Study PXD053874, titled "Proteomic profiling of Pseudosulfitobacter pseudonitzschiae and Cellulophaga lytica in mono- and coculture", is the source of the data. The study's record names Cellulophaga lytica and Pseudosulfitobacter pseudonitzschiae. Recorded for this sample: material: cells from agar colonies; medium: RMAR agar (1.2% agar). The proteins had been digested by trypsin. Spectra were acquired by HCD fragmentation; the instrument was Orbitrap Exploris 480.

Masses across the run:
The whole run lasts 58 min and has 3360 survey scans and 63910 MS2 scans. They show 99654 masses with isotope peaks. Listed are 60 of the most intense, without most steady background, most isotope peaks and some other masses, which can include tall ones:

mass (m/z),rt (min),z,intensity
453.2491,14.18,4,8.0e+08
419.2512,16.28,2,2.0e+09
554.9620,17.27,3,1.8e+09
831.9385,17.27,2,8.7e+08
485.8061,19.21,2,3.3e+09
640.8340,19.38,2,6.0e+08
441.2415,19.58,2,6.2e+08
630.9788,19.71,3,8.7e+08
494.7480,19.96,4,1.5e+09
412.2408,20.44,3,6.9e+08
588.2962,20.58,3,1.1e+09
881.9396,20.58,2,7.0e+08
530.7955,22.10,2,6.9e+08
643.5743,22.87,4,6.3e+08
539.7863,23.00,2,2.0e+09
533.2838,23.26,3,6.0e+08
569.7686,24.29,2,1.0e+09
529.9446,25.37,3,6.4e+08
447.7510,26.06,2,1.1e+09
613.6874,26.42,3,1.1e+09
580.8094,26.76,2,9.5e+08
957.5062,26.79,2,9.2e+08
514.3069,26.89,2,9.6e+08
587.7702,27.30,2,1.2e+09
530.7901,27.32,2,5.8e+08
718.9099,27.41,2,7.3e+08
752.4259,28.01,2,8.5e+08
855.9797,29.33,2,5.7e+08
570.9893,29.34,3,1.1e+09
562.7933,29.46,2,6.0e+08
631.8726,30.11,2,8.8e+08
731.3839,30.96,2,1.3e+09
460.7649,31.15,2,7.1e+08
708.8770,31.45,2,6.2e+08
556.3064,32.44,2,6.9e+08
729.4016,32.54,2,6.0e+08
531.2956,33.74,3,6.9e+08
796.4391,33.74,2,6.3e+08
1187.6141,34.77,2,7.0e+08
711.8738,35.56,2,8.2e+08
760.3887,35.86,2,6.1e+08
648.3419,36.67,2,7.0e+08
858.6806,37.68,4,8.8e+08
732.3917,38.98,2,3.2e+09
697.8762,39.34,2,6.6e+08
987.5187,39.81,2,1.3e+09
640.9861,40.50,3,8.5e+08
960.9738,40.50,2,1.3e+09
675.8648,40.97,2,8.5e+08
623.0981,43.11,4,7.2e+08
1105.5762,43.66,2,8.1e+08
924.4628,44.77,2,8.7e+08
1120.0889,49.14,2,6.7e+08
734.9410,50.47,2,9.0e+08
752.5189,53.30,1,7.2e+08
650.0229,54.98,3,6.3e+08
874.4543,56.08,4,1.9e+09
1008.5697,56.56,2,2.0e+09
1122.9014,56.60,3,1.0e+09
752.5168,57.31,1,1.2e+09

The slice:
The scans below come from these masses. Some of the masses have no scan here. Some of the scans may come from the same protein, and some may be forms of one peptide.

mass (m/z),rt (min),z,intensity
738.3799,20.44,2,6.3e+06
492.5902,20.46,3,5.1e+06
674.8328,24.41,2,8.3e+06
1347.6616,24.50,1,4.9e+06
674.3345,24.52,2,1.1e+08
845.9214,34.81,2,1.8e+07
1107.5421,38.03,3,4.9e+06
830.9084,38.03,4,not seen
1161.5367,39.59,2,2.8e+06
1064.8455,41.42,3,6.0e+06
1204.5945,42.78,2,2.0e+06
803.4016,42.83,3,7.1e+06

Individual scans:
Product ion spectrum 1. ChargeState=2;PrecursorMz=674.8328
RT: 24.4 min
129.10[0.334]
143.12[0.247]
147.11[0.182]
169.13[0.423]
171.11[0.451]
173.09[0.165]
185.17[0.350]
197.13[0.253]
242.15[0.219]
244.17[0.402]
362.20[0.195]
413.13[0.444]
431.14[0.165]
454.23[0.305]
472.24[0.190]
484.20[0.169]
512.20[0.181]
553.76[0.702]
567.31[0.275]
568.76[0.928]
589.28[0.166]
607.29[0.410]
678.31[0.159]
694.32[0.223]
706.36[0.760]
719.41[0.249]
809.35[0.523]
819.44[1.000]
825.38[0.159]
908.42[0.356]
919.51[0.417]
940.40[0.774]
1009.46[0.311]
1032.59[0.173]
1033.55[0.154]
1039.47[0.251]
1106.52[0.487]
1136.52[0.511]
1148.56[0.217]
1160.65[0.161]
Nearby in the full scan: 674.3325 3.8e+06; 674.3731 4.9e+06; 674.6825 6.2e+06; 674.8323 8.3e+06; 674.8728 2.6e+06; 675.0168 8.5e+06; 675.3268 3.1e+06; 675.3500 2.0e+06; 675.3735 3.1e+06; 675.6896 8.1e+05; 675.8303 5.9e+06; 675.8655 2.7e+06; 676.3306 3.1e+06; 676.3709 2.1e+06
Ion assignments: 694.32 [y6], 809.35 [y7 +D], 908.42 [y8 +V], 1009.46 [y9 +T], 1106.52 [y10 +P], 553.76 [y10²⁺], 589.28 [y11²⁺ +A], 171.11 [b2 +GI], 242.15 [b3 +A], 143.12 [a2]
Interpretation: GIAPTVDAMESTR picked at isotope +1
Confidence in the match: almost certain, 99%
Protein: Gliding motility-associated protein GldL (Celly_0758, F0RCB3)

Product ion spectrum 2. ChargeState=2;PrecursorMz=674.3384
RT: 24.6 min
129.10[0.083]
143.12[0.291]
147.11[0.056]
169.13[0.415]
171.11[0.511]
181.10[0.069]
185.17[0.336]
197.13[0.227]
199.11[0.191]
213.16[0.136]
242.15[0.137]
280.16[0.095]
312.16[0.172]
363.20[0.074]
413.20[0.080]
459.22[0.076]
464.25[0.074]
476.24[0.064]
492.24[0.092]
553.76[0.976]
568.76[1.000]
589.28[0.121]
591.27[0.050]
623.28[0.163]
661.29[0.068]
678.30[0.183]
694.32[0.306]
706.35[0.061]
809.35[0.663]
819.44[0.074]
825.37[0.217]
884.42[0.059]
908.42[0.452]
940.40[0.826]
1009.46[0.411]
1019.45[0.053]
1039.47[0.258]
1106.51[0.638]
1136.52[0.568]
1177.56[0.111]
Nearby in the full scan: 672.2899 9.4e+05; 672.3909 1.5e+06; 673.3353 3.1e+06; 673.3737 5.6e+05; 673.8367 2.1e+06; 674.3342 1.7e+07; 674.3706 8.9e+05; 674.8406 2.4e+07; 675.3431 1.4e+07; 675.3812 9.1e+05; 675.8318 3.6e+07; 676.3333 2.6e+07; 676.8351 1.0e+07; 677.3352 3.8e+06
Ion assignments: 363.20 [y3 +STR], 492.24 [y4 +E], 623.28 [y5 +M], 694.32 [y6 +A], 809.35 [y7 +D], 908.42 [y8 +V], 1009.46 [y9 +T], 1106.51 [y10 +P], 553.76 [y10²⁺], 1177.56 [y11 +A], 589.28 [y11²⁺], 171.11 [b2 +GI], 242.15 [b3 +A], 143.12 [a2], 181.10 [int. PT-H2O], 199.11 [int. PT], 413.20 [int. PTVD]
Interpretation: GIAPTVDAMESTR
Confidence in the match: highly likely, 90%
Protein: Gliding motility-associated protein GldL (Celly_0758, F0RCB3)

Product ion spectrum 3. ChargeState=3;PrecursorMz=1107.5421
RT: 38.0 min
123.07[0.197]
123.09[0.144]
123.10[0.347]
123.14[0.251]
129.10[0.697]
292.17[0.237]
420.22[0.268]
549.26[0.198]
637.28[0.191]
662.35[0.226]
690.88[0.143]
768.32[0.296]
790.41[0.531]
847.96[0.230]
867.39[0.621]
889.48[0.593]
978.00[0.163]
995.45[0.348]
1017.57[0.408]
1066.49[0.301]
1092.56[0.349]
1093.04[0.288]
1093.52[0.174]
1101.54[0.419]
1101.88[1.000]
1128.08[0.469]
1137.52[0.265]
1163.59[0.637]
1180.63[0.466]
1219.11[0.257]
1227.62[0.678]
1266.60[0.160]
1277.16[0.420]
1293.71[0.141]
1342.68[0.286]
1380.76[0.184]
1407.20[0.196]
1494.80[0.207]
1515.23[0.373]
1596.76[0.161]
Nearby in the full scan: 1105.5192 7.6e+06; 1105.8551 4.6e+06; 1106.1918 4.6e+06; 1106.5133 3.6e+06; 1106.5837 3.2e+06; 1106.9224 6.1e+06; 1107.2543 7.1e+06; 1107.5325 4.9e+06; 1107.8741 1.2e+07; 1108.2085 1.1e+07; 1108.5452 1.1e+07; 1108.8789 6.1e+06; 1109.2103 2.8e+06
Ion assignments: 420.22 [y4], 549.26 [y5 +E], 662.35 [y6 +L], 790.41 [y7 +Q], 889.48 [y8 +V], 1017.57 [y9 +K], 1180.63 [y10 +Y], 1293.71 [y11 +L], 1380.76 [y12 +S], 690.88 [y12²⁺], 1494.80 [y13 +N], 847.96 [y15²⁺ +SL], 978.00 [y17²⁺ +ME], 1092.56 [y19²⁺ +TQ], 1128.08 [y20²⁺ +A], 1163.59 [y21²⁺ +A], 1227.62 [y22²⁺ +Q], 1277.16 [y23²⁺ +V], 1342.68 [y24²⁺ +M], 1407.20 [y25²⁺ +E], 1515.23 [y27²⁺ +SE], 1596.76 [y28²⁺ +Y], 292.17 [b2 +KY], 637.28 [b5 +SEE], 768.32 [b6 +M], 867.39 [b7 +V], 995.45 [b8 +Q], 1066.49 [b9 +A], 1137.52 [b10 +A], 123.07 [y2-NH3²⁺], 1219.11 [y22-NH3²⁺], 1101.54 [parent-H2O³⁺], 1101.88 [parent-NH3³⁺]
Interpretation: KYSEEMVQAATQMESLNSLYKVQLESASR
Confidence in the match: almost certain, 99%
Protein: Gliding motility-associated protein GldL (Celly_0758, F0RCB3)

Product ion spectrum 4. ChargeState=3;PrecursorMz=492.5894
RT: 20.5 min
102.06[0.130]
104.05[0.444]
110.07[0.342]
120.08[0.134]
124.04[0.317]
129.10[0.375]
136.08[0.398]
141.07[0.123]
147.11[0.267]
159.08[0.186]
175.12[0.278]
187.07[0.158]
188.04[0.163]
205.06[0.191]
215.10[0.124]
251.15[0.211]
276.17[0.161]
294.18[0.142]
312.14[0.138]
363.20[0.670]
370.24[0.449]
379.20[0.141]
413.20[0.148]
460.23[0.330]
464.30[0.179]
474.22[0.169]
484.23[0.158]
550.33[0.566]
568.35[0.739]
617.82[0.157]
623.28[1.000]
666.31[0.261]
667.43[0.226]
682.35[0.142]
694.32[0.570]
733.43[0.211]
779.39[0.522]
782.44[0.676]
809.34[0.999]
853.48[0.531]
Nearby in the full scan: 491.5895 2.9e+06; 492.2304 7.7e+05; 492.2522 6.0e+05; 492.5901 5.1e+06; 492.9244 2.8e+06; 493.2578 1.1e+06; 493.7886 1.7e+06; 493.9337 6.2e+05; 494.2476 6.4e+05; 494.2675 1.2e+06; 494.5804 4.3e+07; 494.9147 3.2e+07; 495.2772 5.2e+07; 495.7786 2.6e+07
Compared with scan 2, the neutral mass is about 128.08 Da heavier. Recurring here: that scan's y3, y5, y6 and y7.
Ion assignments: 175.12 [y1 +R], 276.17 [y2 +T], 363.20 [y3 +S], 623.28 [y5 +ME], 312.14 [y5²⁺], 694.32 [y6 +A], 809.34 [y7 +D], 370.24 [b4], 568.35 [b6 +PT], 782.44 [b8 +VD], 853.48 [b9 +A], 550.33 [b6-H2O], 159.08 [int. DA-CO], 187.07 [int. DA], 215.10 [int. VD], 413.20 [int. PTVD], 102.06 [imm E], 104.05 [imm M]
Interpretation: KGIAPTVDAMESTR
Confidence in the match: almost certain, 99%
Protein: Gliding motility-associated protein GldL (Celly_0758, F0RCB3)

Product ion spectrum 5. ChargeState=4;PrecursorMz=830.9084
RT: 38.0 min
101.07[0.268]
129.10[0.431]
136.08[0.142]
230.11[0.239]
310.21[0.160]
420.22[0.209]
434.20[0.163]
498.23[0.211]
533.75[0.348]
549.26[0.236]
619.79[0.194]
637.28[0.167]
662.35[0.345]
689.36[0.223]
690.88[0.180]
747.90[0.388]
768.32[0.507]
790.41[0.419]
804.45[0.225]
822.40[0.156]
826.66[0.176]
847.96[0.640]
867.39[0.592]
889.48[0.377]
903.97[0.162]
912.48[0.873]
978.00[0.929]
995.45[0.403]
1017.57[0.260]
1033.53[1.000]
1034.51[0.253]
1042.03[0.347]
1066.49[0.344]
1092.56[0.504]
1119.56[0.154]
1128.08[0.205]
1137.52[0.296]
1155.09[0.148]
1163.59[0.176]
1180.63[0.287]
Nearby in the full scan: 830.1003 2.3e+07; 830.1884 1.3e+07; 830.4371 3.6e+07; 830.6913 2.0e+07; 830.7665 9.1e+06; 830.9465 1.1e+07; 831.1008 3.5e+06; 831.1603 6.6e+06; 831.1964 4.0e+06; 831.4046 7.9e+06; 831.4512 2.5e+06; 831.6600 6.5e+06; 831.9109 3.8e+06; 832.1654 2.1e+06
The same neutral mass as scan 3, in a different charge state and at about the same time. The peaks in common include scan 3's y9, y10, y12²⁺, y15²⁺, y17²⁺, y19²⁺, y20²⁺ and y21²⁺.
Ion assignments: 420.22 [y4], 549.26 [y5 +E], 662.35 [y6 +L], 790.41 [y7 +Q], 889.48 [y8 +V], 1017.57 [y9 +K], 1180.63 [y10 +Y], 690.88 [y12²⁺ +SL], 747.90 [y13²⁺ +N], 804.45 [y14²⁺ +L], 847.96 [y15²⁺ +S], 912.48 [y16²⁺ +E], 978.00 [y17²⁺ +M], 1042.03 [y18²⁺ +Q], 1092.56 [y19²⁺ +T], 1128.08 [y20²⁺ +A], 1163.59 [y21²⁺ +A], 637.28 [b5], 768.32 [b6 +M], 867.39 [b7 +V], 434.20 [b7²⁺], 995.45 [b8 +Q], 498.23 [b8²⁺], 1066.49 [b9 +A], 533.75 [b9²⁺], 1137.52 [b10 +A], 619.79 [b11²⁺ +T], 903.97 [y16-NH3²⁺], 1119.56 [y20-NH3²⁺], 826.66 [parent-NH3⁴⁺], 230.11 [int. TQ], 101.07 [imm Q], 136.08 [imm Y]
Interpretation: KYSEEMVQAATQMESLNSLYKVQLESASR
Confidence in the match: almost certain, 99%
Protein: Gliding motility-associated protein GldL (Celly_0758, F0RCB3)

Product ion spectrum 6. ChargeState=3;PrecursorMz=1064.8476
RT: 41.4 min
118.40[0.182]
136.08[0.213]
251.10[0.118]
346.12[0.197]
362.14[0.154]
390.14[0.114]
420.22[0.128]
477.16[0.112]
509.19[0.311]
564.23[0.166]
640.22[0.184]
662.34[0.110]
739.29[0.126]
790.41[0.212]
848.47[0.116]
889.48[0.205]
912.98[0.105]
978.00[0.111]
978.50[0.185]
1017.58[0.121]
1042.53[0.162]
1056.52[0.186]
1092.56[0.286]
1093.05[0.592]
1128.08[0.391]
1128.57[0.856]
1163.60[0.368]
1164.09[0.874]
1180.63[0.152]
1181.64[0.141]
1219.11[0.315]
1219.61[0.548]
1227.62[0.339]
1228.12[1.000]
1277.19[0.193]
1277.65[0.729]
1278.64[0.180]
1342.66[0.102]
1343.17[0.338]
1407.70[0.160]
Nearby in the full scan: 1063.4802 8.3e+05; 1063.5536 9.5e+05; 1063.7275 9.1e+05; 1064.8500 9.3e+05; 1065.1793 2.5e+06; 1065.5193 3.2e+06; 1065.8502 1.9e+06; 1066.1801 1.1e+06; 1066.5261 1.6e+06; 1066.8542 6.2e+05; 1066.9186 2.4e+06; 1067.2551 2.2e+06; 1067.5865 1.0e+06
Compared with scan 3, the neutral mass is about 128.08 Da lighter. The peaks in common include that scan's y9, y10, y17²⁺, y19²⁺, y20²⁺, y21²⁺, y22²⁺ and y24²⁺. Moved by the same mass: scan 3's b5 to 509.19 (b4 here), b7 to 739.29 (b6 here).
Ion assignments: 420.22 [y4], 662.34 [y6 +LE], 790.41 [y7 +Q], 889.48 [y8 +V], 1017.58 [y9 +K], 1180.63 [y10 +Y], 978.00 [y17²⁺], 1092.56 [y19²⁺ +TQ], 1128.08 [y20²⁺ +A], 1163.60 [y21²⁺ +A], 1227.62 [y22²⁺ +Q], 1342.66 [y24²⁺ +MV], 251.10 [b2 +YS], 509.19 [b4 +EE], 640.22 [b5 +M], 739.29 [b6 +V], 1219.11 [y22-NH3²⁺], 362.14 [b3-H2O], 346.12 [int. SEE], 390.14 [int. EEM], 477.16 [int. SEEM], 136.08 [imm Y], 978.50 [y17²⁺ 13C], 1164.09 [y21²⁺ 13C], 1219.61 [y22-NH3²⁺ 13C]
Interpretation: YSEEMVQAATQMESLNSLYKVQLESASR
Confidence in the match: almost certain, 99%
Protein: Gliding motility-associated protein GldL (Celly_0758, F0RCB3)

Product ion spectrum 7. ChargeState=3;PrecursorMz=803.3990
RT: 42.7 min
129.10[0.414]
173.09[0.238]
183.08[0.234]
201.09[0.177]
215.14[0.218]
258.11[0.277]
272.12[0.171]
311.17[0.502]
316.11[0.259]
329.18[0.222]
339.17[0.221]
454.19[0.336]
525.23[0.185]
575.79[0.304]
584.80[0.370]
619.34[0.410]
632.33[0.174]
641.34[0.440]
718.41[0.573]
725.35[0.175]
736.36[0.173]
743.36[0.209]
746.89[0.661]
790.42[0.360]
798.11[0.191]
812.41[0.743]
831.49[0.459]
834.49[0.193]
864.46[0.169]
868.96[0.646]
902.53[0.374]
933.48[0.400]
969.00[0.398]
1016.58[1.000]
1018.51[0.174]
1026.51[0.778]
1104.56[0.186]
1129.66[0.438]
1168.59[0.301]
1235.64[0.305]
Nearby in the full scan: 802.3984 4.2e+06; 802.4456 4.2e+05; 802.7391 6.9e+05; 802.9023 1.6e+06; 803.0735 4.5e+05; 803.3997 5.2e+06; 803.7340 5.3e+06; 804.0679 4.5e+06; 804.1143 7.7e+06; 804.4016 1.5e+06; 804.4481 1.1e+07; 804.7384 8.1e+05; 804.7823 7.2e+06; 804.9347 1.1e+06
Ion assignments: 736.36 [y7], 864.46 [y8 +K], 1235.64 [y12], 746.89 [y15²⁺ +GSL], 812.41 [y16²⁺ +M], 868.96 [y17²⁺ +L], 933.48 [y18²⁺ +E], 969.00 [y19²⁺ +A], 1026.51 [y20²⁺ +D], 1104.56 [y22²⁺ +GV], 201.09 [b2 +EA], 258.11 [b3 +G], 129.10 [y1-H2O], 329.18 [y4-NH3], 183.08 [b2-H2O], 339.17 [b4-H2O], 454.19 [b5-H2O], 525.23 [b6-H2O], 173.09 [a2], 272.12 [int. GVD], 316.11 [int. DAE]
Interpretation: EAGVDAELMGSLGNSIKNFEGAAK
Confidence in the match: highly likely, 90%
Protein: Gliding motility-associated protein GldL (Celly_0758, F0RCB3)
Likely also present: ELQDKEPLTNLLNALVTENKK (3+), giving 619.34 [y5], 743.36 [b6], 831.49 [y7], 902.53 [y8], 1016.58 [y9], 1129.66 [y10], 1168.59 [b10]

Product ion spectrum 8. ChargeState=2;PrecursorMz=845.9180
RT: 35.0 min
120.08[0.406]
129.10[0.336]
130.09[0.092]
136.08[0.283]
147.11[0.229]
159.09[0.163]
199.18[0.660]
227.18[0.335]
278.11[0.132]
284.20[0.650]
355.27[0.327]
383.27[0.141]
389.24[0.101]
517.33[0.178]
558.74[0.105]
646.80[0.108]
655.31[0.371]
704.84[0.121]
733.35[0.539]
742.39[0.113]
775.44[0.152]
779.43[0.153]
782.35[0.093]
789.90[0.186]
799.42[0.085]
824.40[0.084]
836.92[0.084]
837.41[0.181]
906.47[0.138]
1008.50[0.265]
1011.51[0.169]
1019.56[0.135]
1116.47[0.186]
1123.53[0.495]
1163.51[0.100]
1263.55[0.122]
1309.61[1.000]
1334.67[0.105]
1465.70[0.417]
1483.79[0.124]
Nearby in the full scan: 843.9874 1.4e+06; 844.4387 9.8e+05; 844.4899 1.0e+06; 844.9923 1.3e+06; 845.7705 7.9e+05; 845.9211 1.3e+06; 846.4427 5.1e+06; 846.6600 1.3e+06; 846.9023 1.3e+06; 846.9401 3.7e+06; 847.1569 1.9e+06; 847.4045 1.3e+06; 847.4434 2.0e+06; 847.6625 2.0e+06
Ion assignments: 147.11 [y1 +K], 775.44 [y8], 906.47 [y9 +M], 1019.56 [y10 +L], 1334.67 [y13 +DAE], 129.10 [y1-H2O], 130.09 [y1-NH3], 836.92 [parent-H2O²⁺], 837.41 [parent-NH3²⁺]
Interpretation: EAGVDAELMGSLGNSIK
Confidence in the match: highly likely, 90%
Protein: Gliding motility-associated protein GldL (Celly_0758, F0RCB3)

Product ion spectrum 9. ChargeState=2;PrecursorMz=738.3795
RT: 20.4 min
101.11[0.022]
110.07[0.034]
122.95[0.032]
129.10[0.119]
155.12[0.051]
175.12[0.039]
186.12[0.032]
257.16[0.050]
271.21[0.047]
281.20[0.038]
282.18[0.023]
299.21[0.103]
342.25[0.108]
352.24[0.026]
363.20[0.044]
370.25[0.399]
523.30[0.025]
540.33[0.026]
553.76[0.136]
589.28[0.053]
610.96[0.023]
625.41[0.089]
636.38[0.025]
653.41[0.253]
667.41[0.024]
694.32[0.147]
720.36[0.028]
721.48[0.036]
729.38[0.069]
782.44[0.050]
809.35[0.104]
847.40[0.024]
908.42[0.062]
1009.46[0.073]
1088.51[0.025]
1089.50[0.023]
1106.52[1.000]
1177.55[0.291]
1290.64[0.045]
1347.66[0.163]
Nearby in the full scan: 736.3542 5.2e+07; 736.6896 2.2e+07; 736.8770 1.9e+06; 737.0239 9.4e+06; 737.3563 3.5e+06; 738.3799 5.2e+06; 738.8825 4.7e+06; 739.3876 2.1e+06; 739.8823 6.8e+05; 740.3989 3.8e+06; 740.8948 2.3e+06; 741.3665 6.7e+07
Same neutral mass as scan 4, at another charge and at about the same time. Shared peaks include scan 4's b4, b8, y1, y3, y6 and y7.
Ion assignments: 175.12 [y1 +R], 363.20 [y3 +ST], 694.32 [y6 +AME], 809.35 [y7 +D], 908.42 [y8 +V], 1009.46 [y9 +T], 1106.52 [y10 +P], 553.76 [y10²⁺], 1177.55 [y11 +A], 589.28 [y11²⁺], 1290.64 [y12 +I], 1347.66 [y13 +G], 186.12 [b2 +KG], 299.21 [b3 +I], 370.25 [b4 +A], 667.41 [b7 +PTV], 782.44 [b8 +D], 1088.51 [y10-H2O], 1089.50 [y10-NH3], 281.20 [b3-H2O], 282.18 [b3-NH3], 352.24 [b4-H2O], 101.11 [a1], 271.21 [a3], 342.25 [a4], 729.38 [parent-H2O²⁺]
Interpretation: KGIAPTVDAMESTR
Confidence in the match: almost certain, 99%
Protein: Gliding motility-associated protein GldL (Celly_0758, F0RCB3)

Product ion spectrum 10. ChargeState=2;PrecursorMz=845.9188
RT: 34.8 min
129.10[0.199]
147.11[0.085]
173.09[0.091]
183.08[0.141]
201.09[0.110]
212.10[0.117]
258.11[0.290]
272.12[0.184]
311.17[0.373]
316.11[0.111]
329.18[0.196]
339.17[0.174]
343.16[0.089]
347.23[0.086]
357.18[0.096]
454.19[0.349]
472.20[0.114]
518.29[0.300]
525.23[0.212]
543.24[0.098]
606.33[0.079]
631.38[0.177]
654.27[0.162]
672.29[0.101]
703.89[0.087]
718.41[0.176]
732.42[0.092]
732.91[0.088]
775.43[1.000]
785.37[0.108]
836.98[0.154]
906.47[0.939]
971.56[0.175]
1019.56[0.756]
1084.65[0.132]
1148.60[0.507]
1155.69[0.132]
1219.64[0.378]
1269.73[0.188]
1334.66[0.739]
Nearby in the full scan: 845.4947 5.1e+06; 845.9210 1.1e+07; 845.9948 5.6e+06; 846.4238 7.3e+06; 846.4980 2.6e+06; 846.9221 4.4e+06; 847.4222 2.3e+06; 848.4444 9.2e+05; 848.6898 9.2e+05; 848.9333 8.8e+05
Same precursor as scan 8 and at about the same time. The peaks in common include that scan's y1, y8, y9, y10 and y13.
Ion assignments: 147.11 [y1 +K], 347.23 [y3 +SI], 518.29 [y5 +GN], 631.38 [y6 +L], 718.41 [y7 +S], 775.43 [y8 +G], 906.47 [y9 +M], 1019.56 [y10 +L], 1148.60 [y11 +E], 1219.64 [y12 +A], 1334.66 [y13 +D], 201.09 [b2 +EA], 258.11 [b3 +G], 357.18 [b4 +V], 472.20 [b5 +D], 543.24 [b6 +A], 672.29 [b7 +E], 785.37 [b8 +L], 129.10 [y1-H2O], 183.08 [b2-H2O], 339.17 [b4-H2O], 454.19 [b5-H2O], 525.23 [b6-H2O], 654.27 [b7-H2O], 173.09 [a2], 329.18 [a4], 272.12 [int. GVD], 316.11 [int. DAE], 343.16 [int. AGVD]
Interpretation: EAGVDAELMGSLGNSIK
Confidence in the match: almost certain, 99%
Protein: Gliding motility-associated protein GldL (Celly_0758, F0RCB3)
Likely also present: LLGHNALSLNAILANR (2+), giving 606.33 [b6], 971.56 [y9], 1084.65 [y10], 1155.69 [y11], 1269.73 [y12]

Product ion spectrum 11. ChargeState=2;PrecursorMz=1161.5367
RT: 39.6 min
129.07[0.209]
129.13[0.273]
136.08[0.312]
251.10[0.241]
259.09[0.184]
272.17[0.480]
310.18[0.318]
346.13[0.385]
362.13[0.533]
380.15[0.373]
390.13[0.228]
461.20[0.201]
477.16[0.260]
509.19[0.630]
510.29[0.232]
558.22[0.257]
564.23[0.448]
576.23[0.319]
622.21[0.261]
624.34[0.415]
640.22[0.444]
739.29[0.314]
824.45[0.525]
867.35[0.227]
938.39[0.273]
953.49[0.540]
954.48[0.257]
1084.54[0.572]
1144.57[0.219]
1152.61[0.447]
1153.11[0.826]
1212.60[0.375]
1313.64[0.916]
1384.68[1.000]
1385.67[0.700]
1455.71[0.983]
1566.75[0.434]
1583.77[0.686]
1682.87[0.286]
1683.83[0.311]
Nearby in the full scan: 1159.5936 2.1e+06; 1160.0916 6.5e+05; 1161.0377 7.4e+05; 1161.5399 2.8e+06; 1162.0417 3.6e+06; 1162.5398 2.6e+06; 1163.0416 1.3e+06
Relative to scan 6, the neutral mass is about 870.46 Da lighter. Shared peaks include scan 6's b2, b4, b5 and b6.
Ion assignments: 310.18 [y2 +YK], 510.29 [y4 +SL], 624.34 [y5 +N], 824.45 [y7 +SL], 953.49 [y8 +E], 1084.54 [y9 +M], 1212.60 [y10 +Q], 1313.64 [y11 +T], 1384.68 [y12 +A], 1455.71 [y13 +A], 1583.77 [y14 +Q], 1682.87 [y15 +V], 251.10 [b2 +YS], 380.15 [b3 +E], 509.19 [b4 +E], 640.22 [b5 +M], 739.29 [b6 +V], 867.35 [b7 +Q], 938.39 [b8 +A], 1566.75 [y14-NH3], 362.13 [b3-H2O], 622.21 [b5-H2O], 259.09 [int. EE], 346.13 [int. SEE], 390.13 [int. EEM], 477.16 [int. SEEM], 136.08 [imm Y]
Interpretation: YSEEMVQAATQMESLNSLYK
Confidence in the match: almost certain, 99%
Protein: Gliding motility-associated protein GldL (Celly_0758, F0RCB3)

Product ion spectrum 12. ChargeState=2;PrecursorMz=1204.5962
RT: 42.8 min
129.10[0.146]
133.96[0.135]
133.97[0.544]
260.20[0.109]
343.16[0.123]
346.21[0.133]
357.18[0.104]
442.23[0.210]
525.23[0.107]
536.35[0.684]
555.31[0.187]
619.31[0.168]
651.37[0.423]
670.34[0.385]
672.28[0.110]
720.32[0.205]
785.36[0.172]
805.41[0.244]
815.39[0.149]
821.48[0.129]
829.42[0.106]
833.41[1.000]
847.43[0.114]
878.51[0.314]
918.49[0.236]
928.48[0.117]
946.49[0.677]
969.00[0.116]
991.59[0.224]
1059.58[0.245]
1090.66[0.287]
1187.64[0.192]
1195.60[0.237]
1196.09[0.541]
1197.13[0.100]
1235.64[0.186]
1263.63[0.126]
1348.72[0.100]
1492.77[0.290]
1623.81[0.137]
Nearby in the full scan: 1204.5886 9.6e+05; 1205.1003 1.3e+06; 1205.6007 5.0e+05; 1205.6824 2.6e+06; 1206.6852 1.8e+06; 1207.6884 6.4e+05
Relative to scan 10, this peptide measures about 717.35 Da heavier. Recurring here: that scan's b4, b7 and b8. Moved by the same mass: scan 10's y5 to 1235.64 (y12 here), y6 to 1348.72 (y13 here), y8 to 1492.77 (y15 here), y9 to 1623.81 (y16 here).
Ion assignments: 346.21 [y4], 1235.64 [y12], 1348.72 [y13 +L], 1492.77 [y15 +GS], 1623.81 [y16 +M], 969.00 [y19²⁺ +AEL], 357.18 [b4], 672.28 [b7 +DAE], 785.36 [b8 +L], 129.10 [y1-H2O], 847.43 [y8-NH3], 525.23 [b6-H2O], 1195.60 [parent-H2O²⁺], 1196.09 [parent-NH3²⁺], 343.16 [int. AGVD]
Interpretation: EAGVDAELMGSLGNSIKNFEGAAK
Confidence in the match: highly likely, 90%
Protein: Gliding motility-associated protein GldL (Celly_0758, F0RCB3)

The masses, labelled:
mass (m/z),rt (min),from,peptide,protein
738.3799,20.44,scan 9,KGIAPTVDAMESTR,Gliding motility-associated protein GldL (F0RCB3)
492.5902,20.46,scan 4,KGIAPTVDAMESTR,Gliding motility-associated protein GldL (F0RCB3)
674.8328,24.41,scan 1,GIAPTVDAMESTR picked at isotope +1,Gliding motility-associated protein GldL (F0RCB3)
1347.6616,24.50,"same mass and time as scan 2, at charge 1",GIAPTVDAMESTR,Gliding motility-associated protein GldL (F0RCB3)
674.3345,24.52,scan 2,GIAPTVDAMESTR,Gliding motility-associated protein GldL (F0RCB3)
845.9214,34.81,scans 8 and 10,EAGVDAELMGSLGNSIK,Gliding motility-associated protein GldL (F0RCB3)
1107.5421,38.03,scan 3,KYSEEMVQAATQMESLNSLYKVQLESASR,Gliding motility-associated protein GldL (F0RCB3)
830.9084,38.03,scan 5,KYSEEMVQAATQMESLNSLYKVQLESASR,Gliding motility-associated protein GldL (F0RCB3)
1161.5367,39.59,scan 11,YSEEMVQAATQMESLNSLYK,Gliding motility-associated protein GldL (F0RCB3)
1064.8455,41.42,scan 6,YSEEMVQAATQMESLNSLYKVQLESASR,Gliding motility-associated protein GldL (F0RCB3)
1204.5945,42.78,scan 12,EAGVDAELMGSLGNSIKNFEGAAK,Gliding motility-associated protein GldL (F0RCB3)
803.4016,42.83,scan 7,EAGVDAELMGSLGNSIKNFEGAAK,Gliding motility-associated protein GldL (F0RCB3)

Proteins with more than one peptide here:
- Scans 1, 2, 3, 4, 5, 6, 7, 8, 9, 10, 11 and 12: 7 peptides of Gliding motility-associated protein GldL (Celly_0758, F0RCB3). These scans cover residues 109-174 of its 217 residues.